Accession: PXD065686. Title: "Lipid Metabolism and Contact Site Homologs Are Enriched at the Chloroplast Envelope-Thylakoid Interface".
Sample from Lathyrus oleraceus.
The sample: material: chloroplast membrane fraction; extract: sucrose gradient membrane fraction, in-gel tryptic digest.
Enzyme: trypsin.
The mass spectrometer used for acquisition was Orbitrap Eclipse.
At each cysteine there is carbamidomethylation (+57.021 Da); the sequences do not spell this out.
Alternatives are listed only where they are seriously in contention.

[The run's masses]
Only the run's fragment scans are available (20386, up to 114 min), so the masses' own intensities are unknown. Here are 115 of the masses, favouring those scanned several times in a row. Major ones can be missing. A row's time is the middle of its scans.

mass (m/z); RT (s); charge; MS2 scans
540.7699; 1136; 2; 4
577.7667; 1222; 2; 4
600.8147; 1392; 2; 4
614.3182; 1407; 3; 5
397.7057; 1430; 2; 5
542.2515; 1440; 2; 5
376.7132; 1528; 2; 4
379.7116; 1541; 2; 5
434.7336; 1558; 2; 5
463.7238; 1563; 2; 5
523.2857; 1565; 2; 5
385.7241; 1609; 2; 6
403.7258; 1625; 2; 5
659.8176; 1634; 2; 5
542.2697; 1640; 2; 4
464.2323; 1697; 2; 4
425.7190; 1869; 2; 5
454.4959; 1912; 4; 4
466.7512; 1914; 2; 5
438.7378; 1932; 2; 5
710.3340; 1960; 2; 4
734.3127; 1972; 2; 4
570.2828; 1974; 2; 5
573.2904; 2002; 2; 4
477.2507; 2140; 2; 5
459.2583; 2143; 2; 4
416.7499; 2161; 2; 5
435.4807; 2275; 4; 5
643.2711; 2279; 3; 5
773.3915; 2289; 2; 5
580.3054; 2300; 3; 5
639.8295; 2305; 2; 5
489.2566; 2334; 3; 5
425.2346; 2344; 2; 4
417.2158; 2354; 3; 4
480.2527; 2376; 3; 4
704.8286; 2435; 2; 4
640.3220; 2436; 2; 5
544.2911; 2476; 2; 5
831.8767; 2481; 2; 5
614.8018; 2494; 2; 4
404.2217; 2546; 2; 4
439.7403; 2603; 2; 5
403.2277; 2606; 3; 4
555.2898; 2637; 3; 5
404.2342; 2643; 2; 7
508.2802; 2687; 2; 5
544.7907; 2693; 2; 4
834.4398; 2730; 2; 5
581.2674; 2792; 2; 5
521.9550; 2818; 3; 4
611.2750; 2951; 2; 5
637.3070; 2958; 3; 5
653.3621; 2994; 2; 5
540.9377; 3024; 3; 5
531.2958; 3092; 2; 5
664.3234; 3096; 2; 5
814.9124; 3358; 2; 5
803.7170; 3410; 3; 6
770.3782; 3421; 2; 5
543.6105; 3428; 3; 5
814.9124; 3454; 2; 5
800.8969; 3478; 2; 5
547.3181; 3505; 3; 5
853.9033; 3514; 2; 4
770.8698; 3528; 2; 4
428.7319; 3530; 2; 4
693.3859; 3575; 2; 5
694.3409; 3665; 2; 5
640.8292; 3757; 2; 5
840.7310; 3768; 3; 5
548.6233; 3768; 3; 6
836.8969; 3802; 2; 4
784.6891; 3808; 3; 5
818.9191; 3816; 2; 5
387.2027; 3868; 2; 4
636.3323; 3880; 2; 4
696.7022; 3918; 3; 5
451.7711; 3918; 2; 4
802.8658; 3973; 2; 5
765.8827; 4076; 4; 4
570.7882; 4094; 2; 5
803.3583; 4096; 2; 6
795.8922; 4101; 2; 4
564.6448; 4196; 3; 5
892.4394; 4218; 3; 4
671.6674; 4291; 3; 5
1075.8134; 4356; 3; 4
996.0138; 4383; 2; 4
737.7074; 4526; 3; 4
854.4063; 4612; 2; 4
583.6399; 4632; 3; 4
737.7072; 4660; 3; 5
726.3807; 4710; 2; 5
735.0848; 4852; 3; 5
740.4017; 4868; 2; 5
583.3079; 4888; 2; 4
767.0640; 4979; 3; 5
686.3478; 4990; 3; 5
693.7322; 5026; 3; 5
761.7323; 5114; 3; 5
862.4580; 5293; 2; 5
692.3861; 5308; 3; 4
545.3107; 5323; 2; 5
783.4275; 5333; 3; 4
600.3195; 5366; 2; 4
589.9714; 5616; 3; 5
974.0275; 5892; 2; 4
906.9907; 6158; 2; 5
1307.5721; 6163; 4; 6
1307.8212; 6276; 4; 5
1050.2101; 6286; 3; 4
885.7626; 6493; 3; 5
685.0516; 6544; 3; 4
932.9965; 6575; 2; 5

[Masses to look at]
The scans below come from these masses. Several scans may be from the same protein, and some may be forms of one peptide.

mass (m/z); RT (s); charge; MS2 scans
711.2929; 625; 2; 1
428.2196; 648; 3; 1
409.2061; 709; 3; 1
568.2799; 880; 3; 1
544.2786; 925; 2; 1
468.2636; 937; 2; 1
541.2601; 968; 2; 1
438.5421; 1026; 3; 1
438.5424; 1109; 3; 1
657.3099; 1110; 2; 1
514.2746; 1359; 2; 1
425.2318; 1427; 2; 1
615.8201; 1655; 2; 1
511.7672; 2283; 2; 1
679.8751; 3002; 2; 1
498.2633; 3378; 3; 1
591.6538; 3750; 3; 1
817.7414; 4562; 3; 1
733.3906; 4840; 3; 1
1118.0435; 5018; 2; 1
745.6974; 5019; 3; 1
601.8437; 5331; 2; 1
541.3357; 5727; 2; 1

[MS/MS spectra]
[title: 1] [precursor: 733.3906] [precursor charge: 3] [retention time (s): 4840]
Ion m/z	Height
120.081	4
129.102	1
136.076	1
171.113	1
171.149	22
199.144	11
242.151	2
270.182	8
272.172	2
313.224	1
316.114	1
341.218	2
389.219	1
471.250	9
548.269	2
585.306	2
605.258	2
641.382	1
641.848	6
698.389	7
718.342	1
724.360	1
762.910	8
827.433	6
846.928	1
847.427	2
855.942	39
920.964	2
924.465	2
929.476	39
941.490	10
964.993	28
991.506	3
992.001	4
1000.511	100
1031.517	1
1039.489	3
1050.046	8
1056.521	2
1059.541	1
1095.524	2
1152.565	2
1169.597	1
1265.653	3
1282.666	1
Assignments:
m/z 272.172: y2 +PR
m/z 641.382: y5 +VNR
m/z 941.490: y8 +NGE
m/z 471.250: y8 2+
m/z 1056.521: y9 +D
m/z 1169.597: y10 +L
m/z 585.306: y10 2+
m/z 641.848: y11 2+ +L
m/z 698.389: y12 2+ +I
m/z 762.910: y13 2+ +E
m/z 855.942: y15 2+ +GE
m/z 929.476: y16 2+ +F
m/z 964.993: y17 2+ +A
m/z 1000.511: y18 2+ +A
m/z 1050.046: y19 2+ +V
m/z 199.144: b2 +VV
m/z 270.182: b3 +A
m/z 341.218: b4 +A
m/z 924.465: y8-NH3
m/z 1039.489: y9-NH3
m/z 1152.565: y10-NH3
m/z 1265.653: y11-NH3
m/z 846.928: y15-H2O 2+
m/z 847.427: y15-NH3 2+
m/z 920.964: y16-NH3 2+
m/z 991.506: y18-H2O 2+
m/z 992.001: y18-NH3 2+
m/z 171.149: a2
m/z 313.224: a4
m/z 171.113: internal VA
m/z 242.151: internal VAA
m/z 316.114: internal GEE
m/z 389.219: internal VAAF
m/z 120.081: Imm-F
Potential peptides: {"VVAAFGEEILLDNGEVNRPR": "99%"}

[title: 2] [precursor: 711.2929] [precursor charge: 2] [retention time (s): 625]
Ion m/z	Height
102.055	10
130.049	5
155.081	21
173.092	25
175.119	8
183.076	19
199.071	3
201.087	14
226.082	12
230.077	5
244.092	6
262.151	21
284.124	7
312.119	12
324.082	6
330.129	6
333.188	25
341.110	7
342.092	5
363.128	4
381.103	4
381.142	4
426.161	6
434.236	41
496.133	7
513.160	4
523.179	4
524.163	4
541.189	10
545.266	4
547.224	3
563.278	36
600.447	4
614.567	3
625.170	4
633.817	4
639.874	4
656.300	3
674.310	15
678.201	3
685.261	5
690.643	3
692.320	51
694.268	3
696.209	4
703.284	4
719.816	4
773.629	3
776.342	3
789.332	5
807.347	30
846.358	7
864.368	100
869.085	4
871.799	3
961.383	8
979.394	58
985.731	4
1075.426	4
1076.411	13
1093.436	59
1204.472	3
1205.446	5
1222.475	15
Assignments:
m/z 175.119: y1 +R
m/z 262.151: y2 +S
m/z 333.188: y3 +A
m/z 434.236: y4 +T
m/z 563.278: y5 +E
m/z 692.320: y6 +E
m/z 807.347: y7 +D
m/z 864.368: y8 +G
m/z 201.087: b2 +EA
m/z 330.129: b3 +E
m/z 545.266: y5-H2O
m/z 674.310: y6-H2O
m/z 789.332: y7-H2O
m/z 846.358: y8-H2O
m/z 961.383: y9-NH3
m/z 1075.426: y10-NH3
m/z 1204.472: y11-NH3
m/z 183.076: b2-H2O
m/z 312.119: b3-H2O
m/z 426.161: b4-H2O
m/z 541.189: b5-NH3
m/z 102.055: a1
m/z 173.092: a2
m/z 226.082: internal EN-H2O
m/z 244.092: internal EN
Potential peptides: {"EAENNGDEETASR": "99%"}

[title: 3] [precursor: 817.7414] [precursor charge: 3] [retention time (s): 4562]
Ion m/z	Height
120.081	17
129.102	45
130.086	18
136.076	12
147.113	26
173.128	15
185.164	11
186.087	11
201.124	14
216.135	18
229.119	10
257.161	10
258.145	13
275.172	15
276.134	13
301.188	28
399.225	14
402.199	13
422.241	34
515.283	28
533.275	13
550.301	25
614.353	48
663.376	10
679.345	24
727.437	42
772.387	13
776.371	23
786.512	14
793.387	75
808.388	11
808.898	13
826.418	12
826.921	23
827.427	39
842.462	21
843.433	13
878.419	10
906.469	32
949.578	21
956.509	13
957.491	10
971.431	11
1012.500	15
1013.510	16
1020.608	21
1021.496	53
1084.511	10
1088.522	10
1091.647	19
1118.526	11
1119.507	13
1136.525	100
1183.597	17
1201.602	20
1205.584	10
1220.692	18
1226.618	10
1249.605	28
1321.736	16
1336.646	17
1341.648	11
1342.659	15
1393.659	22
Assignments:
m/z 147.113: y1 +K
m/z 275.172: y2 +Q
m/z 422.241: y3 +F
m/z 550.301: y4 +Q
m/z 679.345: y5 +E
m/z 793.387: y6 +N
m/z 906.469: y7 +L
m/z 1021.496: y8 +D
m/z 1136.525: y9 +D
m/z 1249.605: y10 +L
m/z 1336.646: y11 +S
m/z 1393.659: y12 +G
m/z 216.135: b2 +SK
m/z 402.199: b4 +AD
m/z 515.283: b5 +I
m/z 258.145: b5 2+
m/z 614.353: b6 +V
m/z 727.437: b7 +I
m/z 842.462: b8 +D
m/z 956.509: b9 +N
m/z 1201.602: b12 +TGS
m/z 1088.522: b20 2+
m/z 129.102: y1-H2O
m/z 130.086: y1-NH3
m/z 257.161: y2-H2O
m/z 533.275: y4-NH3
m/z 1119.507: y9-NH3
m/z 1183.597: b12-H2O
m/z 173.128: internal SL-CO
m/z 201.124: internal SL
m/z 229.119: internal DI
m/z 276.134: internal QF
m/z 399.225: internal ADIV
m/z 120.081: Imm-F
Potential peptides: {"SKADIVIDNTGSLDDLNEQFQK as its M+1 isotope": "99%"}

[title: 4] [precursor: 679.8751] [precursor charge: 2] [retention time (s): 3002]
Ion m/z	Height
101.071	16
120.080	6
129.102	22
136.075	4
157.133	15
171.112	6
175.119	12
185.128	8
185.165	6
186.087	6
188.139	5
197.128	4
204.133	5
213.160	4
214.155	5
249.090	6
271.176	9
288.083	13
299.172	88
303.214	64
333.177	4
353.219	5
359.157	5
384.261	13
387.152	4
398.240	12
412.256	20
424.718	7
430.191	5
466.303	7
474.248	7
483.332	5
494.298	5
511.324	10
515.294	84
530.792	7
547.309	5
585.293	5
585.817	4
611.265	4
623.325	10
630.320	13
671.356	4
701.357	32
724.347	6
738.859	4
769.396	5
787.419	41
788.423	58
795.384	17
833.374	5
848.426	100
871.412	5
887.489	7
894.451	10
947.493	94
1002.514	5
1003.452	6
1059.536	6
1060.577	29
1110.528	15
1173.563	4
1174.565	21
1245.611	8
Assignments:
m/z 175.119: y1 +R
m/z 303.214: y2 +K
m/z 515.294: y4 +PD
m/z 630.320: y5 +D
m/z 701.357: y6 +A
m/z 848.426: y7 +F
m/z 424.718: y7 2+
m/z 947.493: y8 +V
m/z 474.248: y8 2+
m/z 1060.577: y9 +I
m/z 530.792: y9 2+
m/z 171.112: b2 +LG
m/z 299.172: b3 +Q
m/z 412.256: b4 +I
m/z 511.324: b5 +V
m/z 585.817: y10-H2O 2+
m/z 494.298: b5-NH3
m/z 271.176: a3
m/z 384.261: a4
m/z 483.332: a5
m/z 671.356: p-NH3 2+
m/z 185.165: internal IV-CO
m/z 186.087: internal GQ
m/z 213.160: internal IV
m/z 398.240: internal GQIV
m/z 101.071: Imm-Q
m/z 120.080: Imm-F
Potential peptides: {"LGQIVFADPDKR": "99%"}

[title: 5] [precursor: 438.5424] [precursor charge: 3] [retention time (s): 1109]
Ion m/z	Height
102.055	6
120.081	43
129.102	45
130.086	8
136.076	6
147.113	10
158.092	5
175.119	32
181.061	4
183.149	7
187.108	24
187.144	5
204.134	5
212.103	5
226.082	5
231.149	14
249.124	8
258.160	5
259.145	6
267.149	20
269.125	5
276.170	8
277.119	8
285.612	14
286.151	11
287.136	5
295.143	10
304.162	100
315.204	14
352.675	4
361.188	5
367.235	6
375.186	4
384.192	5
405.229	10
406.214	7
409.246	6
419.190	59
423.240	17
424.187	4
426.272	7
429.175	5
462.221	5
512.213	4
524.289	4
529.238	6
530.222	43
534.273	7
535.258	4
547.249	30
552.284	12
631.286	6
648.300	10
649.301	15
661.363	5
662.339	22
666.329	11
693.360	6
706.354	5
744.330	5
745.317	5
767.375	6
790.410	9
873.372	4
Assignments:
m/z 175.119: y1 +R
m/z 304.162: y2 +E
m/z 419.190: y3 +D
m/z 547.249: y4 +Q
m/z 648.300: y5 +T
m/z 276.170: b2 +KF
m/z 423.240: b3 +F
m/z 552.284: b4 +E
m/z 666.329: b5 +N
m/z 767.375: b6 +T
m/z 384.192: b6 2+
m/z 158.092: y1-NH3
m/z 286.151: y2-H2O
m/z 287.136: y2-NH3
m/z 529.238: y4-H2O
m/z 530.222: y4-NH3
m/z 744.330: y6-H2O
m/z 745.317: y6-NH3
m/z 873.372: y7-H2O
m/z 258.160: b2-H2O
m/z 259.145: b2-NH3
m/z 405.229: b3-H2O
m/z 406.214: b3-NH3
m/z 534.273: b4-H2O
m/z 535.258: b4-NH3
m/z 649.301: b5-NH3
m/z 375.186: b6-H2O 2+
m/z 524.289: a4
m/z 249.124: internal FE-CO
m/z 267.149: internal FF-CO
m/z 277.119: internal FE
m/z 295.143: internal FF
m/z 424.187: internal FFE
m/z 102.055: Imm-E
m/z 120.081: Imm-F
Potential peptides: {"KFFENTQDER": "99%"}
Looks chimeric with: SKPIPPGGTYPAK (3+), giving y1 147.113, y3 315.204, b4 426.272, y7 693.360, y8 790.410

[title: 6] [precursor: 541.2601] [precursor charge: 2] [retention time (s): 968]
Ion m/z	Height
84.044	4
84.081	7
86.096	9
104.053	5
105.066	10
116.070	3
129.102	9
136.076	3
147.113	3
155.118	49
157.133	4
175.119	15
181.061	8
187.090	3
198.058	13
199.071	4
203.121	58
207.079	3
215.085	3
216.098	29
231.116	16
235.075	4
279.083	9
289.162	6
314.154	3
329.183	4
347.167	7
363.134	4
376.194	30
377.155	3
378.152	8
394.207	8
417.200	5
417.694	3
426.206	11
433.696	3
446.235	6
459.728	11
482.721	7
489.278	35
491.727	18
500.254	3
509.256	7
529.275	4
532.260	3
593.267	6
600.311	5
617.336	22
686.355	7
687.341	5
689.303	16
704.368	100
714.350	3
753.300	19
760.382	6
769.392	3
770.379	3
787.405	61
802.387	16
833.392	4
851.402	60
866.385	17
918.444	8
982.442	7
Assignments:
m/z 175.119: y1 +R
m/z 289.162: y2 +N
m/z 376.194: y3 +S
m/z 489.278: y4 +L
m/z 617.336: y5 +Q
m/z 704.368: y6 +S
m/z 851.402: y7 +M(+15.99)
m/z 426.206: y7 2+
m/z 982.442: y8 +M
m/z 491.727: y8 2+
m/z 231.116: b2 +VM
m/z 378.152: b3 +M(+15.99)
m/z 600.311: y5-NH3
m/z 686.355: y6-H2O
m/z 687.341: y6-NH3
m/z 787.405: y7-CH4SO
m/z 833.392: y7-H2O
m/z 394.207: y7-CH4SO 2+
m/z 417.200: y7-H2O 2+
m/z 417.694: y7-NH3 2+
m/z 918.444: y8-CH4SO
m/z 459.728: y8-CH4SO 2+
m/z 482.721: y8-H2O 2+
m/z 314.154: b3-CH4SO
m/z 689.303: b6-NH3
m/z 203.121: a2
m/z 532.260: p-H2O 2+
m/z 207.079: internal M(+15.99)S-CO
m/z 216.098: internal SQ
m/z 235.075: internal M(+15.99)S
m/z 279.083: internal MM(+15.99)
m/z 329.183: internal SQL
m/z 363.134: internal M(+15.99)SQ
m/z 84.044: Imm-Q-NH3
m/z 86.096: Imm-L/I
m/z 104.053: Imm-M
Potential peptides: {"VMM(+15.99)SQLSNR": "99%"}

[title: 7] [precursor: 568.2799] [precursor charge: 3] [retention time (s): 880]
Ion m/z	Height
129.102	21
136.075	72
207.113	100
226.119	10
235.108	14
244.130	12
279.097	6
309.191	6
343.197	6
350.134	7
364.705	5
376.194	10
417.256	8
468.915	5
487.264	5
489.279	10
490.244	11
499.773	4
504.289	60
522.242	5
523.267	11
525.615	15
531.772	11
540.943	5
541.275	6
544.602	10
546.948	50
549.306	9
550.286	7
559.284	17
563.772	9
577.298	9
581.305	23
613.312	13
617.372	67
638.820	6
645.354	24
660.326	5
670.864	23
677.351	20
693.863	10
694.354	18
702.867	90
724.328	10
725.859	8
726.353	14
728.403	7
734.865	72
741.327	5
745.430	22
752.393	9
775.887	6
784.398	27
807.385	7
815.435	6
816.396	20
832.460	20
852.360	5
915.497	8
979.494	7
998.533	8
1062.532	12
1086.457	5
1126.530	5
Assignments:
m/z 417.256: y3 +NRK
m/z 504.289: y4 +S
m/z 617.372: y5 +L
m/z 309.191: y5 2+
m/z 745.430: y6 +Q
m/z 832.460: y7 +S
m/z 979.494: y8 +M(+15.99)
m/z 1126.530: y9 +M(+15.99)
m/z 563.772: y9 2+
m/z 677.351: y11 2+ +KV
m/z 734.865: y12 2+ +D
m/z 490.244: y12 3+
m/z 816.396: y13 2+ +Y
m/z 544.602: y13 3+
m/z 235.108: b2 +AY
m/z 350.134: b3 +D
m/z 577.298: b5 +KV
m/z 724.328: b6 +M(+15.99)
m/z 1086.457: b9 +M(+15.99)SQ
m/z 129.102: y1-H2O
m/z 487.264: y4-NH3
m/z 728.403: y6-NH3
m/z 364.705: y6-NH3 2+
m/z 815.435: y7-NH3
m/z 915.497: y8-CH4SO
m/z 1062.532: y9-CH4SO
m/z 531.772: y9-CH4SO 2+
m/z 645.354: y11-CH4SO 2+
m/z 702.867: y12-CH4SO 2+
m/z 725.859: y12-H2O 2+
m/z 726.353: y12-NH3 2+
m/z 784.398: y13-CH4SO 2+
m/z 807.385: y13-H2O 2+
m/z 559.284: b5-H2O
m/z 207.113: a2
m/z 549.306: a5
m/z 546.948: p-CH4SO 3+
m/z 244.130: internal DK
m/z 279.097: internal YD
m/z 343.197: internal DKV
m/z 522.242: internal KVM(+15.99)M(+15.99)
m/z 136.075: Imm-Y
Potential peptides: {"AYDKVM(+15.99)M(+15.99)SQLSNRK": "99%"}

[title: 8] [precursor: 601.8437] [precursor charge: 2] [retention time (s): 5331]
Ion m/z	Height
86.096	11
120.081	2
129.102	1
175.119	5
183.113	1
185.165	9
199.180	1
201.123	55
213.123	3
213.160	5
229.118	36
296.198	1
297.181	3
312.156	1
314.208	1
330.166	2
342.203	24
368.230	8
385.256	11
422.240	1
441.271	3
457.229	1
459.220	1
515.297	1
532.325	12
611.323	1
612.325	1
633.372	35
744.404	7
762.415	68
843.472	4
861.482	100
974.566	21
Assignments:
m/z 175.119: y1 +R
m/z 385.256: y3 +PL
m/z 532.325: y4 +F
m/z 633.372: y5 +T
m/z 762.415: y6 +E
m/z 861.482: y7 +V
m/z 974.566: y8 +I
m/z 229.118: b2 +DL
m/z 342.203: b3 +I
m/z 441.271: b4 +V
m/z 368.230: y3-NH3
m/z 515.297: y4-NH3
m/z 744.404: y6-H2O
m/z 843.472: y7-H2O
m/z 422.240: y7-H2O 2+
m/z 201.123: a2
m/z 314.208: a3
m/z 185.165: internal IV-CO
m/z 213.160: internal IV
m/z 312.156: internal VET-H2O
m/z 330.166: internal VET
m/z 86.096: Imm-L/I
m/z 120.081: Imm-F
Potential peptides: {"DLIVETFPLR": "99%"}

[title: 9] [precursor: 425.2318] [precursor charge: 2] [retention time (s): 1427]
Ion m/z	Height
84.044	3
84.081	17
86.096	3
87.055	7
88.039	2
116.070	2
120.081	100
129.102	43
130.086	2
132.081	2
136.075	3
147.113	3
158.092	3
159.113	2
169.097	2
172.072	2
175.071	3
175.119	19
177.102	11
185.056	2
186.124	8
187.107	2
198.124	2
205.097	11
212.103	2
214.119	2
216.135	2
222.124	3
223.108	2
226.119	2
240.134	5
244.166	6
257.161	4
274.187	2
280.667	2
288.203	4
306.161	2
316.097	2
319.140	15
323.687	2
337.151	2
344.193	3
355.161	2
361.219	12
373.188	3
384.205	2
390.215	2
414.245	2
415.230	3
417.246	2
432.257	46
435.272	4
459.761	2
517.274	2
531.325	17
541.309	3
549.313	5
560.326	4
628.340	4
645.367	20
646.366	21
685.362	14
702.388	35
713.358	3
Assignments:
m/z 175.119: y1 +R
m/z 274.187: y2 +V
m/z 361.219: y3 +S
m/z 432.257: y4 +A
m/z 531.325: y5 +V
m/z 645.367: y6 +N
m/z 702.388: y7 +G
m/z 205.097: b2 +FG
m/z 319.140: b3 +N
m/z 158.092: y1-NH3
m/z 257.161: y2-NH3
m/z 344.193: y3-NH3
m/z 414.245: y4-H2O
m/z 415.230: y4-NH3
m/z 628.340: y6-NH3
m/z 685.362: y7-NH3
m/z 177.102: a2
m/z 159.113: internal SV-CO
m/z 169.097: internal SV-H2O
m/z 172.072: internal GN
m/z 186.124: internal NV-CO
m/z 187.107: internal SV
m/z 214.119: internal NV
m/z 87.055: Imm-N
m/z 120.081: Imm-F
Potential peptides: {"FGNVASVR": "99%"}

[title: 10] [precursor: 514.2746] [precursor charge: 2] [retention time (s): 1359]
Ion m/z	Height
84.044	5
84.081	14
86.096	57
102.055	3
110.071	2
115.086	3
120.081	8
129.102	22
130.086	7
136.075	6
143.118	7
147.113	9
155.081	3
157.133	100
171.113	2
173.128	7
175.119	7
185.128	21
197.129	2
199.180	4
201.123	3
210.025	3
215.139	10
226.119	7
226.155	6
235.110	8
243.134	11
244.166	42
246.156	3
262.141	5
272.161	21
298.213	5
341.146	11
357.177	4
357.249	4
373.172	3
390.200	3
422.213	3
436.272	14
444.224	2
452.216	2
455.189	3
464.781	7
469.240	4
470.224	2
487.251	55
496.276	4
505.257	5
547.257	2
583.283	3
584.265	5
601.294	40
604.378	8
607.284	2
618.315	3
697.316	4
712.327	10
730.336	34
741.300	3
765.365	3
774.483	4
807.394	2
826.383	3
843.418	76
Assignments:
m/z 147.113: y1 +K
m/z 262.141: y2 +D
m/z 390.200: y3 +Q
m/z 487.251: y4 +P
m/z 601.294: y5 +N
m/z 730.336: y6 +E
m/z 843.418: y7 +L
m/z 422.213: y7 2+
m/z 185.128: b2 +AI
m/z 298.213: b3 +L
m/z 129.102: y1-H2O
m/z 130.086: y1-NH3
m/z 373.172: y3-NH3
m/z 469.240: y4-H2O
m/z 470.224: y4-NH3
m/z 583.283: y5-H2O
m/z 584.265: y5-NH3
m/z 712.327: y6-H2O
m/z 157.133: a2
m/z 215.139: internal LE-CO
m/z 226.119: internal PQ
m/z 243.134: internal LE
m/z 341.146: internal ENP
m/z 357.177: internal LEN
m/z 455.189: internal NPQD
m/z 84.044: Imm-E-H2O
m/z 84.081: Imm-K-NH3
m/z 86.096: Imm-L/I
m/z 102.055: Imm-E
Potential peptides: {"AILENPQDK": "99%"}

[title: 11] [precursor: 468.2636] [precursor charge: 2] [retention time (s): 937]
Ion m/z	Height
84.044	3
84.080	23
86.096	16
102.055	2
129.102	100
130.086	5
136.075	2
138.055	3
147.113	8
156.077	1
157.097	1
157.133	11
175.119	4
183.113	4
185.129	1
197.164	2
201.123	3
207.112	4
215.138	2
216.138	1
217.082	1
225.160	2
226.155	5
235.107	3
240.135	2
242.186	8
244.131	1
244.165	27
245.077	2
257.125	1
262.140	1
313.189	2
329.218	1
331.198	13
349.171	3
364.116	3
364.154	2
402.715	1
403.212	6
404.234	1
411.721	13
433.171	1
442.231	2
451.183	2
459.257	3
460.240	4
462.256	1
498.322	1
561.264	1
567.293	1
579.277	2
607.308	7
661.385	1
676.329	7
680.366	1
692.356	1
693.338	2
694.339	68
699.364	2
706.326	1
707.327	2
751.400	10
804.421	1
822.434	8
Assignments:
m/z 147.113: y1 +K
m/z 244.165: y2 +P
m/z 331.198: y3 +S
m/z 460.240: y4 +E
m/z 607.308: y5 +F
m/z 694.339: y6 +S
m/z 822.434: y7 +K
m/z 411.721: y7 2+
m/z 242.186: b2 +LK
m/z 329.218: b3 +S
m/z 692.356: b6 +FES
m/z 129.102: y1-H2O
m/z 130.086: y1-NH3
m/z 226.155: y2-H2O
m/z 313.189: y3-H2O
m/z 442.231: y4-H2O
m/z 676.329: y6-H2O
m/z 804.421: y7-H2O
m/z 402.715: y7-H2O 2+
m/z 403.212: y7-NH3 2+
m/z 225.160: b2-NH3
m/z 459.257: p-H2O 2+
m/z 207.112: internal SF-CO
m/z 217.082: internal ES
m/z 235.107: internal SF
m/z 451.183: internal SFES
m/z 84.044: Imm-E-H2O
m/z 84.080: Imm-K-NH3
m/z 86.096: Imm-L/I
m/z 102.055: Imm-E
Potential peptides: {"LKSFESPK": "99%"}

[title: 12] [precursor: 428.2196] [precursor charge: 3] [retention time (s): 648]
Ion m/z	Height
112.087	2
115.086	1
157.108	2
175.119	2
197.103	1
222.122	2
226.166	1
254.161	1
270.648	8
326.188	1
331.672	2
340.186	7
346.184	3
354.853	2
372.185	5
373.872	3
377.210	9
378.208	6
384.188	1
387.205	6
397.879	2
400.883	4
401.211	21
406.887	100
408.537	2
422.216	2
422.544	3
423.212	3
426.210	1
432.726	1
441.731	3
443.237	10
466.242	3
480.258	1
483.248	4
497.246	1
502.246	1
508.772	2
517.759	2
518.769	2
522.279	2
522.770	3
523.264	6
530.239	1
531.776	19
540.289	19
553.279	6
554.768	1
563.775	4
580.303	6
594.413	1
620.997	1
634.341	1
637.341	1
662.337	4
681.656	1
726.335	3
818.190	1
Assignments:
m/z 175.119: y1 +R
m/z 346.184: y4 +GGG
m/z 443.237: y5 +P
m/z 222.122: y5 2+
m/z 540.289: y6 +P
m/z 270.648: y6 2+
m/z 377.210: y8 2+ +GR
m/z 441.731: y9 2+ +E
m/z 563.775: y11 2+ +PM(+15.99)
m/z 254.161: b2 +RP
m/z 530.239: b4 +M(+15.99)E
m/z 372.185: b6 2+ +GR
m/z 554.768: b11 2+
m/z 157.108: y1-H2O
m/z 426.210: y5-NH3
m/z 523.264: y6-NH3
m/z 340.186: y7-NH3 2+
m/z 432.726: y9-H2O 2+
m/z 531.776: y11-CH4SO 2+
m/z 466.242: b4-CH4SO
m/z 726.335: b6-NH3
m/z 226.166: a2
m/z 502.246: a4
m/z 406.887: p-CH4SO 3+
m/z 422.216: p-H2O 3+
m/z 422.544: p-NH3 3+
m/z 112.087: Imm-R-NH3
Potential peptides: {"RPM(+15.99)EGRPPGGGR": "99%"}

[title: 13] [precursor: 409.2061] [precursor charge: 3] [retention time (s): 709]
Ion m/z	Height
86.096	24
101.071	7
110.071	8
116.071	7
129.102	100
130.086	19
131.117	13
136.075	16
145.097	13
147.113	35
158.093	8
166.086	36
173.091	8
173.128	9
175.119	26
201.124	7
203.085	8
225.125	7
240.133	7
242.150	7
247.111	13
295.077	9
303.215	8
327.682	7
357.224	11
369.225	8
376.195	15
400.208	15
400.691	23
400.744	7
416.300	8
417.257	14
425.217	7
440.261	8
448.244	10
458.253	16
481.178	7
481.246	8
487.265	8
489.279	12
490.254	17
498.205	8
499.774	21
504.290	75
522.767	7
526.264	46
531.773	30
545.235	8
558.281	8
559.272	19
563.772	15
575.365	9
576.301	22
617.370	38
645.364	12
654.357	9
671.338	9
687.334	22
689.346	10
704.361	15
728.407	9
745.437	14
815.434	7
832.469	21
Relative to scan 7, the neutral mass is about 477.22 Da lighter. The peaks in common include that scan's y3, y4, y5, y6, y7 and y9 2+. Shifted by that mass: that scan's b6 to 247.111 (b2 here).
Assignments:
m/z 147.113: y1 +K
m/z 303.215: y2 +R
m/z 417.257: y3 +N
m/z 504.290: y4 +S
m/z 617.370: y5 +L
m/z 745.437: y6 +Q
m/z 832.469: y7 +S
m/z 490.254: y8 2+ +M(+15.99)
m/z 563.772: y9 2+ +M(+15.99)
m/z 247.111: b2 +VM(+15.99)
m/z 481.178: b4 +M(+15.99)S
m/z 129.102: y1-H2O
m/z 130.086: y1-NH3
m/z 487.265: y4-NH3
m/z 728.407: y6-NH3
m/z 815.434: y7-NH3
m/z 458.253: y8-CH4SO 2+
m/z 481.246: y8-H2O 2+
m/z 531.773: y9-CH4SO 2+
m/z 86.096: Imm-L/I
m/z 101.071: Imm-Q
Potential peptides: {"VM(+15.99)M(+15.99)SQLSNRK": "99%"}

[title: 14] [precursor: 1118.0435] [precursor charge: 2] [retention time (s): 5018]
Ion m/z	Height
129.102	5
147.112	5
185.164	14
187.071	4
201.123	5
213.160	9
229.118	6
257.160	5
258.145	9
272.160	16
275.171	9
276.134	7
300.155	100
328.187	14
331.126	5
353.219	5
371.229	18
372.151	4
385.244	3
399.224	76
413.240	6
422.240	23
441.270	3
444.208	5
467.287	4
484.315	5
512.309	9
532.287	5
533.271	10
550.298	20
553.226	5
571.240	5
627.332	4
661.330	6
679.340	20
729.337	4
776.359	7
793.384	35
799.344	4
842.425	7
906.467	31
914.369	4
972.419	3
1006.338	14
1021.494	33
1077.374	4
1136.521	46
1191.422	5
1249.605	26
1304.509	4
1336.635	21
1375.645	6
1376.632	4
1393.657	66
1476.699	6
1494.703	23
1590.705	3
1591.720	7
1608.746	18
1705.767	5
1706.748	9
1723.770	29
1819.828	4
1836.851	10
Assignments:
m/z 147.112: y1 +K
m/z 275.171: y2 +Q
m/z 422.240: y3 +F
m/z 550.298: y4 +Q
m/z 679.340: y5 +E
m/z 793.384: y6 +N
m/z 906.467: y7 +L
m/z 1021.494: y8 +D
m/z 1136.521: y9 +D
m/z 1249.605: y10 +L
m/z 1336.635: y11 +S
m/z 1393.657: y12 +G
m/z 1494.703: y13 +T
m/z 1608.746: y14 +N
m/z 1723.770: y15 +D
m/z 1836.851: y16 +I
m/z 187.071: b2 +AD
m/z 300.155: b3 +I
m/z 399.224: b4 +V
m/z 512.309: b5 +I
m/z 627.332: b6 +D
m/z 842.425: b8 +NT
m/z 129.102: y1-H2O
m/z 257.160: y2-H2O
m/z 258.145: y2-NH3
m/z 532.287: y4-H2O
m/z 533.271: y4-NH3
m/z 661.330: y5-H2O
m/z 776.359: y6-NH3
m/z 1375.645: y12-H2O
m/z 1376.632: y12-NH3
m/z 1476.699: y13-H2O
m/z 1591.720: y14-NH3
m/z 1705.767: y15-H2O
m/z 1706.748: y15-NH3
m/z 1819.828: y16-NH3
m/z 272.160: a3
m/z 371.229: a4
m/z 484.315: a5
m/z 185.164: internal IV-CO
m/z 201.123: internal SL
m/z 213.160: internal IV
m/z 229.118: internal DI
m/z 276.134: internal QF
m/z 328.187: internal DIV
m/z 331.126: internal DNT
m/z 372.151: internal NEQ
m/z 441.270: internal DIVI
m/z 444.208: internal IDNT
Potential peptides: {"ADIVIDNTGSLDDLNEQFQK": "99%"}

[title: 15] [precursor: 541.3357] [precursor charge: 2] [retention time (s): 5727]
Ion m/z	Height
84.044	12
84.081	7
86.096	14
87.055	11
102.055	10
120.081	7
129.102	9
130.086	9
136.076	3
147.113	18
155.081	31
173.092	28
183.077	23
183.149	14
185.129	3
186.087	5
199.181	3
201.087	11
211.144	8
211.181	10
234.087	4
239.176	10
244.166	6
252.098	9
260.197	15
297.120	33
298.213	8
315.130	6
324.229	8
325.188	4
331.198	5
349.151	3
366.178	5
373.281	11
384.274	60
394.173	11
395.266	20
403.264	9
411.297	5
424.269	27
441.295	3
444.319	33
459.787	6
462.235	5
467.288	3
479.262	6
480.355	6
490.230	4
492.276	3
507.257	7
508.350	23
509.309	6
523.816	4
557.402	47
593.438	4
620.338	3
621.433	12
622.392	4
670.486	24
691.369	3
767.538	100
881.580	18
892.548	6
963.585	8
Assignments:
m/z 147.113: y1 +K
m/z 260.197: y2 +L
m/z 373.281: y3 +L
m/z 444.319: y4 +A
m/z 557.402: y5 +L
m/z 670.486: y6 +L
m/z 767.538: y7 +P
m/z 384.274: y7 2+
m/z 881.580: y8 +N
m/z 441.295: y8 2+
m/z 201.087: b2 +EA
m/z 315.130: b3 +N
m/z 129.102: y1-H2O
m/z 130.086: y1-NH3
m/z 183.077: b2-H2O
m/z 297.120: b3-H2O
m/z 394.173: b4-H2O
m/z 507.257: b5-H2O
m/z 620.338: b6-H2O
m/z 102.055: a1
m/z 173.092: a2
m/z 183.149: internal PL-CO
m/z 185.129: internal LA
m/z 186.087: internal AN
m/z 211.144: internal PL
m/z 298.213: internal LLA
m/z 324.229: internal PLL
m/z 325.188: internal NPL
m/z 395.266: internal PLLA
m/z 411.297: internal LLAL
m/z 508.350: internal PLLAL
m/z 621.433: internal PLLALL
m/z 84.044: Imm-E-H2O
m/z 84.081: Imm-K-NH3
m/z 86.096: Imm-L/I
m/z 87.055: Imm-N
Potential peptides: {"EANPLLALLK": "99%"}

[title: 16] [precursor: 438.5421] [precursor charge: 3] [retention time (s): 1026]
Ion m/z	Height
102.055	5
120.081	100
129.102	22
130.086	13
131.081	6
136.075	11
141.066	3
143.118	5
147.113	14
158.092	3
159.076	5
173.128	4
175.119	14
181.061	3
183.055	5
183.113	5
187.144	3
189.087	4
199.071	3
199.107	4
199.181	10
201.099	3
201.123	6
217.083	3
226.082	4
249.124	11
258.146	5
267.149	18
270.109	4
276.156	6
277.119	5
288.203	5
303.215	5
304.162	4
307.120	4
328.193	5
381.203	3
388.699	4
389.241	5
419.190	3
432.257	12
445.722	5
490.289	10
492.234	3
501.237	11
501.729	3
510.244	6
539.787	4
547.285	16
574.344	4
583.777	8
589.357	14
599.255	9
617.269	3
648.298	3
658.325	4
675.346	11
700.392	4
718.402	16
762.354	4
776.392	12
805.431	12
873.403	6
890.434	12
Assignments:
m/z 147.113: y1 +K
m/z 303.215: y2 +R
m/z 432.257: y3 +E
m/z 547.285: y4 +D
m/z 675.346: y5 +Q
m/z 776.392: y6 +T
m/z 388.699: y6 2+
m/z 890.434: y7 +N
m/z 445.722: y7 2+
m/z 510.244: y8 2+ +E
m/z 583.777: y9 2+ +F
m/z 129.102: y1-H2O
m/z 130.086: y1-NH3
m/z 873.403: y7-NH3
m/z 501.237: y8-H2O 2+
m/z 501.729: y8-NH3 2+
m/z 267.149: a2
m/z 249.124: internal FE-CO
m/z 277.119: internal FE
m/z 102.055: Imm-E
m/z 120.081: Imm-F
Potential peptides: {"FFENTQDERK": "99%"}

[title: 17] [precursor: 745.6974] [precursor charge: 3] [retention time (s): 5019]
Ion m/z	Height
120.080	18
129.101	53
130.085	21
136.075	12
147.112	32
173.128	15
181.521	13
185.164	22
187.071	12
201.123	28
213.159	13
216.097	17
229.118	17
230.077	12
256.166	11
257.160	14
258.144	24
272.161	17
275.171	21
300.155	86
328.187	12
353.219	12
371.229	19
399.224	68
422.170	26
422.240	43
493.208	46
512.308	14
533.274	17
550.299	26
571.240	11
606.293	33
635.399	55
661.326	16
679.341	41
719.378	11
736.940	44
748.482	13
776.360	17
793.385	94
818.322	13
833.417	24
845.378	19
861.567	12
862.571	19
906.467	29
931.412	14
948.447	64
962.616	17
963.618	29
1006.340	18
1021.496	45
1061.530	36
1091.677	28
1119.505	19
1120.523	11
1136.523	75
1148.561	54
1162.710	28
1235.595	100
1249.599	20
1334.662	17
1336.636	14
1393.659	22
Same neutral mass as scan 14, at another charge and at about the same time. Recurring here: that scan's y5, y6, y7, y8, y9, y10, y11 and y12.
Assignments:
m/z 147.112: y1 +K
m/z 275.171: y2 +Q
m/z 422.240: y3 +F
m/z 550.299: y4 +Q
m/z 679.341: y5 +E
m/z 793.385: y6 +N
m/z 906.467: y7 +L
m/z 1021.496: y8 +D
m/z 1136.523: y9 +D
m/z 1249.599: y10 +L
m/z 1336.636: y11 +S
m/z 1393.659: y12 +G
m/z 187.071: b2 +AD
m/z 300.155: b3 +I
m/z 399.224: b4 +V
m/z 512.308: b5 +I
m/z 129.101: y1-H2O
m/z 130.085: y1-NH3
m/z 257.160: y2-H2O
m/z 258.144: y2-NH3
m/z 533.274: y4-NH3
m/z 661.326: y5-H2O
m/z 776.360: y6-NH3
m/z 1119.505: y9-NH3
m/z 272.161: a3
m/z 371.229: a4
m/z 173.128: internal SL-CO
m/z 185.164: internal IV-CO
m/z 201.123: internal SL
m/z 213.159: internal IV
m/z 216.097: internal NT
m/z 229.118: internal DI
m/z 230.077: internal DN
m/z 328.187: internal DIV
m/z 120.080: Imm-F
Potential peptides: {"ADIVIDNTGSLDDLNEQFQK": "99%"}

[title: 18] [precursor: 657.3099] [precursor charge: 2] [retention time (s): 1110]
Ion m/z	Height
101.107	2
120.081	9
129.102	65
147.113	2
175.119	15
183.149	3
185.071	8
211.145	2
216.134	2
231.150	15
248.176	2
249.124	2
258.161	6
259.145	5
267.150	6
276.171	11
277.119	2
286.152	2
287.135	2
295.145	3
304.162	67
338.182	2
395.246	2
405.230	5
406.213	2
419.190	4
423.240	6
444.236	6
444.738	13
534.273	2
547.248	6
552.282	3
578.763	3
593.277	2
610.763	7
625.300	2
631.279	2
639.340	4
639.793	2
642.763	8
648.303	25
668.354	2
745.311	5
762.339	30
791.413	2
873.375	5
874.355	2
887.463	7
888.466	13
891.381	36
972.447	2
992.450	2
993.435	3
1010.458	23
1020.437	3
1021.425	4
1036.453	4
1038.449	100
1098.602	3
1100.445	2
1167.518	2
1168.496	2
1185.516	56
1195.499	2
Same neutral mass as scan 5, at another charge and at about the same time. The peaks in common include scan 5's b2, b3, b4, y1, y2, y3 and y4.
Assignments:
m/z 175.119: y1 +R
m/z 304.162: y2 +E
m/z 419.190: y3 +D
m/z 547.248: y4 +Q
m/z 762.339: y6 +NT
m/z 891.381: y7 +E
m/z 1038.449: y8 +F
m/z 1185.516: y9 +F
m/z 276.171: b2 +KF
m/z 423.240: b3 +F
m/z 552.282: b4 +E
m/z 1010.458: b8
m/z 286.152: y2-H2O
m/z 287.135: y2-NH3
m/z 745.311: y6-NH3
m/z 873.375: y7-H2O
m/z 874.355: y7-NH3
m/z 1020.437: y8-H2O
m/z 1021.425: y8-NH3
m/z 1167.518: y9-H2O
m/z 1168.496: y9-NH3
m/z 258.161: b2-H2O
m/z 259.145: b2-NH3
m/z 405.230: b3-H2O
m/z 406.213: b3-NH3
m/z 534.273: b4-H2O
m/z 992.450: b8-H2O
m/z 993.435: b8-NH3
m/z 101.107: a1
m/z 248.176: a2
m/z 395.246: a3
m/z 249.124: internal FE-CO
m/z 267.150: internal FF-CO
m/z 277.119: internal FE
m/z 295.145: internal FF
m/z 120.081: Imm-F
Potential peptides: {"KFFENTQDER": "99%"}

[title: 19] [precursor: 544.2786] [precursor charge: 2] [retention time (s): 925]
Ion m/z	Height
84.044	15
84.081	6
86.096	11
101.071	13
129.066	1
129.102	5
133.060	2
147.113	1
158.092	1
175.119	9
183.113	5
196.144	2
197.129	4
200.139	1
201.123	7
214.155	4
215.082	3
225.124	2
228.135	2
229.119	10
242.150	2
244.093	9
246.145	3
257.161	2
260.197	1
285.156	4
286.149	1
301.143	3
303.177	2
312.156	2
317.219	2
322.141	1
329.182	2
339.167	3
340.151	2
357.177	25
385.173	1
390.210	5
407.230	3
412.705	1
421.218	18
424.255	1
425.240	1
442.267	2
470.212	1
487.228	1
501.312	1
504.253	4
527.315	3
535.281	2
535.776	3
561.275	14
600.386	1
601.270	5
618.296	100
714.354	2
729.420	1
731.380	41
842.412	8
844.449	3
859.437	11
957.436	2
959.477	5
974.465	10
Assignments:
m/z 175.119: y1 +R
m/z 303.177: y2 +Q
m/z 390.210: y3 +S
m/z 504.253: y4 +N
m/z 561.275: y5 +G
m/z 618.296: y6 +G
m/z 731.380: y7 +L
m/z 859.437: y8 +Q
m/z 974.465: y9 +D
m/z 229.119: b2 +LD
m/z 357.177: b3 +Q
m/z 158.092: y1-NH3
m/z 286.149: y2-NH3
m/z 487.228: y4-NH3
m/z 601.270: y6-NH3
m/z 714.354: y7-NH3
m/z 842.412: y8-NH3
m/z 421.218: y8-H2O 2+
m/z 957.436: y9-NH3
m/z 339.167: b3-H2O
m/z 340.151: b3-NH3
m/z 201.123: a2
m/z 329.182: a3
m/z 214.155: internal QL-CO
m/z 228.135: internal LGG
m/z 242.150: internal QL
m/z 244.093: internal DQ
m/z 84.044: Imm-Q-NH3
m/z 86.096: Imm-L/I
m/z 101.071: Imm-Q
Potential peptides: {"LDQLGGNSQR": "99%"}

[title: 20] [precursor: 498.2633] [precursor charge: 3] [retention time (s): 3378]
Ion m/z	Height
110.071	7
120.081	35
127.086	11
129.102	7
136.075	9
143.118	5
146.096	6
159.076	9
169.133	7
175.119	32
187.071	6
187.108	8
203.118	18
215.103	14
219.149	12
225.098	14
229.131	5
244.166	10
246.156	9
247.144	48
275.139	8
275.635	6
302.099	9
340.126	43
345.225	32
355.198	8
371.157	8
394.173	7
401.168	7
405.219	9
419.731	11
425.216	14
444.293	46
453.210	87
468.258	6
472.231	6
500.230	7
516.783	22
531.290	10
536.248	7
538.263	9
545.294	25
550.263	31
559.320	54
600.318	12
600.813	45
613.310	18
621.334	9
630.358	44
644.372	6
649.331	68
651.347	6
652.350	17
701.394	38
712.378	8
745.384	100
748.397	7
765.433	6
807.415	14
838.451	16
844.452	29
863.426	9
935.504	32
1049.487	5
Assignments:
m/z 175.119: y1 +R
m/z 246.156: y2 +A
m/z 345.225: y3 +V
m/z 444.293: y4 +V
m/z 559.320: y5 +D
m/z 630.358: y6 +A
m/z 745.384: y7 +D
m/z 844.452: y8 +V
m/z 225.098: b2 +SH
m/z 340.126: b3 +D
m/z 453.210: b4 +I
m/z 550.263: b5 +P
m/z 275.635: b5 2+
m/z 649.331: b6 +V
m/z 748.397: b7 +V
m/z 863.426: b8 +D
m/z 1049.487: b10 +AD
m/z 229.131: y2-NH3
m/z 425.216: a4
m/z 621.334: a6
m/z 159.076: internal DA-CO
m/z 187.071: internal DA
m/z 187.108: internal VD-CO
m/z 215.103: internal VD
m/z 302.099: internal DAD
m/z 401.168: internal VDAD
m/z 110.071: Imm-H
Potential peptides: {"SHDIPVVDADVVAR": "99%"}

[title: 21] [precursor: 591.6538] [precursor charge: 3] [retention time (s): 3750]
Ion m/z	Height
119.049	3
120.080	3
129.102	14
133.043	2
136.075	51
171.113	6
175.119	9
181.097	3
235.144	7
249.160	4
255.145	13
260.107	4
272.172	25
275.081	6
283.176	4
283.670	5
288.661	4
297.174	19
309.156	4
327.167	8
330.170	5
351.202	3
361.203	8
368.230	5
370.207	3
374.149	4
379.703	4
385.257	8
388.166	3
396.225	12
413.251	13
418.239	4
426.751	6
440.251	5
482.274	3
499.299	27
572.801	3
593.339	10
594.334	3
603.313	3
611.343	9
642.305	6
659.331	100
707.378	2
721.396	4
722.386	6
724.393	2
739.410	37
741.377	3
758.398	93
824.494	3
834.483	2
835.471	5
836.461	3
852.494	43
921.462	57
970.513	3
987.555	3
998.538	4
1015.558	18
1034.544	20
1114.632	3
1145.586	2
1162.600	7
Assignments:
m/z 175.119: y1 +R
m/z 272.172: y2 +P
m/z 385.257: y3 +L
m/z 499.299: y4 +N
m/z 659.331: y5 +C
m/z 330.170: y5 2+
m/z 758.398: y6 +V
m/z 379.703: y6 2+
m/z 921.462: y7 +Y
m/z 1034.544: y8 +L
m/z 1162.600: y9 +Q
m/z 413.251: b4
m/z 739.410: b7 +PTQ
m/z 370.207: b7 2+
m/z 852.494: b8 +L
m/z 426.751: b8 2+
m/z 1015.558: b9 +Y
m/z 1114.632: b10 +V
m/z 255.145: y2-NH3
m/z 368.230: y3-NH3
m/z 482.274: y4-NH3
m/z 642.305: y5-NH3
m/z 741.377: y6-NH3
m/z 1145.586: y9-NH3
m/z 396.225: b4-NH3
m/z 593.339: b6-H2O
m/z 297.174: b6-H2O 2+
m/z 721.396: b7-H2O
m/z 722.386: b7-NH3
m/z 361.203: b7-H2O 2+
m/z 834.483: b8-H2O
m/z 835.471: b8-NH3
m/z 418.239: b8-NH3 2+
m/z 998.538: b9-NH3
m/z 824.494: a8
m/z 171.113: internal LG
m/z 260.107: internal VC
m/z 275.081: internal CN
m/z 309.156: internal PTQ-H2O
m/z 327.167: internal PTQ
m/z 374.149: internal VCN
m/z 388.166: internal CNL
m/z 440.251: internal PTQL
m/z 603.313: internal PTQLY
m/z 133.043: Imm-C(cam)
m/z 136.075: Imm-Y
Potential peptides: {"KLGNPTQLYVCNLPR": "99%"}

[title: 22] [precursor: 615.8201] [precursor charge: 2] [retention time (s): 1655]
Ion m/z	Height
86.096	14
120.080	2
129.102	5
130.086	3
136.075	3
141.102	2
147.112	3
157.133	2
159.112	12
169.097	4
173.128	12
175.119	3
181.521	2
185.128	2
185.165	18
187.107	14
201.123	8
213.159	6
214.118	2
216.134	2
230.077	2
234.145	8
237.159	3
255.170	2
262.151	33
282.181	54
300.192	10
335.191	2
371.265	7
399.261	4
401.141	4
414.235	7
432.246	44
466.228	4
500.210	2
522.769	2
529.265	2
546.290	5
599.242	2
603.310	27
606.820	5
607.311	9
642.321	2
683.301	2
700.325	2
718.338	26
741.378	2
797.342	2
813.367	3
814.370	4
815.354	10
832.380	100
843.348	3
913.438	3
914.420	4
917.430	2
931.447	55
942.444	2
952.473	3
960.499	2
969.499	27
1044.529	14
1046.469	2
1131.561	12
Assignments:
m/z 147.112: y1 +K
m/z 234.145: y2 +S
m/z 335.191: y3 +T
m/z 432.246: y4 +P
m/z 546.290: y5 +N
m/z 603.310: y6 +G
m/z 718.338: y7 +D
m/z 832.380: y8 +N
m/z 931.447: y9 +V
m/z 466.228: y9 2+
m/z 1044.529: y10 +L
m/z 522.769: y10 2+
m/z 1131.561: y11 +S
m/z 187.107: b2 +VS
m/z 300.192: b3 +L
m/z 399.261: b4 +V
m/z 129.102: y1-H2O
m/z 130.086: y1-NH3
m/z 216.134: y2-H2O
m/z 414.235: y4-H2O
m/z 529.265: y5-NH3
m/z 700.325: y7-H2O
m/z 814.370: y8-H2O
m/z 815.354: y8-NH3
m/z 913.438: y9-H2O
m/z 914.420: y9-NH3
m/z 169.097: b2-H2O
m/z 282.181: b3-H2O
m/z 159.112: a2
m/z 371.265: a4
m/z 606.820: p-H2O 2+
m/z 607.311: p-NH3 2+
m/z 173.128: internal SL-CO
m/z 185.165: internal LV-CO
m/z 201.123: internal SL
m/z 213.159: internal LV
m/z 214.118: internal VN
m/z 230.077: internal ND
m/z 401.141: internal NDGN
m/z 86.096: Imm-L/I
Potential peptides: {"VSLVNDGNPTSK": "99%"}

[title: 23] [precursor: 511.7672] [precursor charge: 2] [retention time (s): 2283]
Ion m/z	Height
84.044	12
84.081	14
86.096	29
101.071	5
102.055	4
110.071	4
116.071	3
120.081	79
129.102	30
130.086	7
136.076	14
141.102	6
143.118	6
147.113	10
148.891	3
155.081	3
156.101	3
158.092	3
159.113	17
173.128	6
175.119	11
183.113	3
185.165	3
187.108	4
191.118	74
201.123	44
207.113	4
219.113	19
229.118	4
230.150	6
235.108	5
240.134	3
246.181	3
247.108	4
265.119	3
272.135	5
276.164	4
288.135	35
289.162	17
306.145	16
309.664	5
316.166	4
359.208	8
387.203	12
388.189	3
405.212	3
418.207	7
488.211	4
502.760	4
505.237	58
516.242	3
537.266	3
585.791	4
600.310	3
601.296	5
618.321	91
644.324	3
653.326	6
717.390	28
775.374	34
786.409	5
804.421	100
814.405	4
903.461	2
Assignments:
m/z 175.119: y1 +R
m/z 289.162: y2 +N
m/z 418.207: y3 +E
m/z 505.237: y4 +S
m/z 618.321: y5 +I
m/z 309.664: y5 2+
m/z 717.390: y6 +V
m/z 804.421: y7 +S
m/z 219.113: b2 +AF
m/z 306.145: b3 +S
m/z 405.212: b4 +V
m/z 158.092: y1-NH3
m/z 272.135: y2-NH3
m/z 488.211: y4-NH3
m/z 600.310: y5-H2O
m/z 601.296: y5-NH3
m/z 786.409: y7-H2O
m/z 288.135: b3-H2O
m/z 387.203: b4-H2O
m/z 191.118: a2
m/z 502.760: p-H2O 2+
m/z 159.113: internal SV-CO
m/z 173.128: internal IS-CO
m/z 183.113: internal IS-H2O
m/z 187.108: internal SV
m/z 201.123: internal IS
m/z 207.113: internal FS-CO
m/z 235.108: internal FS
m/z 84.044: Imm-E-H2O
m/z 86.096: Imm-L/I
m/z 102.055: Imm-E
m/z 120.081: Imm-F
Potential peptides: {"AFSVISENR": "99%"}

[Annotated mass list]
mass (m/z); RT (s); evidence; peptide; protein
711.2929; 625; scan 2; EAENNGDEETASR; Uncharacterized protein (A0A9D5AZ73)
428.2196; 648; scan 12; RPM(+15.99)EGRPPGGGR; Uncharacterized protein (A0A9D5B5W8)
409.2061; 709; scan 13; VM(+15.99)M(+15.99)SQLSNRK; Uncharacterized protein (A0A9D5AZ73)
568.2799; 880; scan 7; AYDKVM(+15.99)M(+15.99)SQLSNRK; Uncharacterized protein (A0A9D5AZ73)
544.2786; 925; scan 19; LDQLGGNSQR; DNA-binding protein PD2 (O04697)
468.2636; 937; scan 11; LKSFESPK; Uncharacterized protein (A0A9D5AZ73)
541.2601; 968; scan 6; VMM(+15.99)SQLSNR; Uncharacterized protein (A0A9D5AZ73)
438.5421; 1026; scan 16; FFENTQDERK; Uncharacterized protein (A0A9D5B5W8)
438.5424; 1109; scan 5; KFFENTQDER; Uncharacterized protein (A0A9D5B5W8)
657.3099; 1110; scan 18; KFFENTQDER; Uncharacterized protein (A0A9D5B5W8)
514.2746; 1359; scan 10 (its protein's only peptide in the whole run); AILENPQDK; cytochrome-b5 reductase (A0A9D4WU91) (rests on one peptide)
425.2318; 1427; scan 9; FGNVASVR; RRM domain-containing protein (A0A9D5AYW5)
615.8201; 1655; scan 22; VSLVNDGNPTSK; Ras- protein RABA5d (A0A9D5B6A8)
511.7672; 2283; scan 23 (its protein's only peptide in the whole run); AFSVISENR; Multiple inositol polyphosphate phosphatase 1 (A0A9D4WTP7) (rests on one peptide)
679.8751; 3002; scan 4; LGQIVFADPDKR; Dephospho-CoA kinase (A0A9D4XTV7)
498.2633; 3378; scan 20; SHDIPVVDADVVAR; Dephospho-CoA kinase (A0A9D4XTV7)
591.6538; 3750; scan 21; KLGNPTQLYVCNLPR; RRM domain-containing protein (A0A9D5AYW5)
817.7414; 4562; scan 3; SKADIVIDNTGSLDDLNEQFQK as its M+1 isotope; Dephospho-CoA kinase (A0A9D4XTV7)
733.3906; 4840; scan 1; VVAAFGEEILLDNGEVNRPR; Dephospho-CoA kinase (A0A9D4XTV7)
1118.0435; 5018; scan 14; ADIVIDNTGSLDDLNEQFQK; Dephospho-CoA kinase (A0A9D4XTV7)
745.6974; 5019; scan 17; ADIVIDNTGSLDDLNEQFQK; Dephospho-CoA kinase (A0A9D4XTV7)
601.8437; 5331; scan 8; DLIVETFPLR; DNA-binding protein PD2 (O04697)
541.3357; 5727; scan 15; EANPLLALLK; DNA-binding protein PD2 (O04697)

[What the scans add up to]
- Scans 1, 3, 4, 14, 17 and 20: 5 peptides of Dephospho-CoA kinase (KIW84_031001, A0A9D4XTV7). These scans cover residues 23-36, 49-80 and 169-190 of its 234 residues.
- Scans 2, 6, 7, 11 and 13: 5 peptides of Uncharacterized protein (KIW84_030279, A0A9D5AZ73). These scans cover residues 153-165, 169-182 and 259-266 of its 347 residues.
- Scans 5, 12, 16 and 18: 3 peptides of Uncharacterized protein (KIW84_035357, A0A9D5B5W8). These scans cover residues 125-135 and 153-164 of its 195 residues.
- Scans 8, 15 and 19: 3 peptides of DNA-binding protein PD2 (O04697). These scans cover residues 420-429, 558-567 and 592-601 of its 632 residues.
- Scans 9 and 21: 2 peptides of RRM domain-containing protein (KIW84_030064, A0A9D5AYW5). These scans cover residues 81-95 and 213-220 of its 271 residues.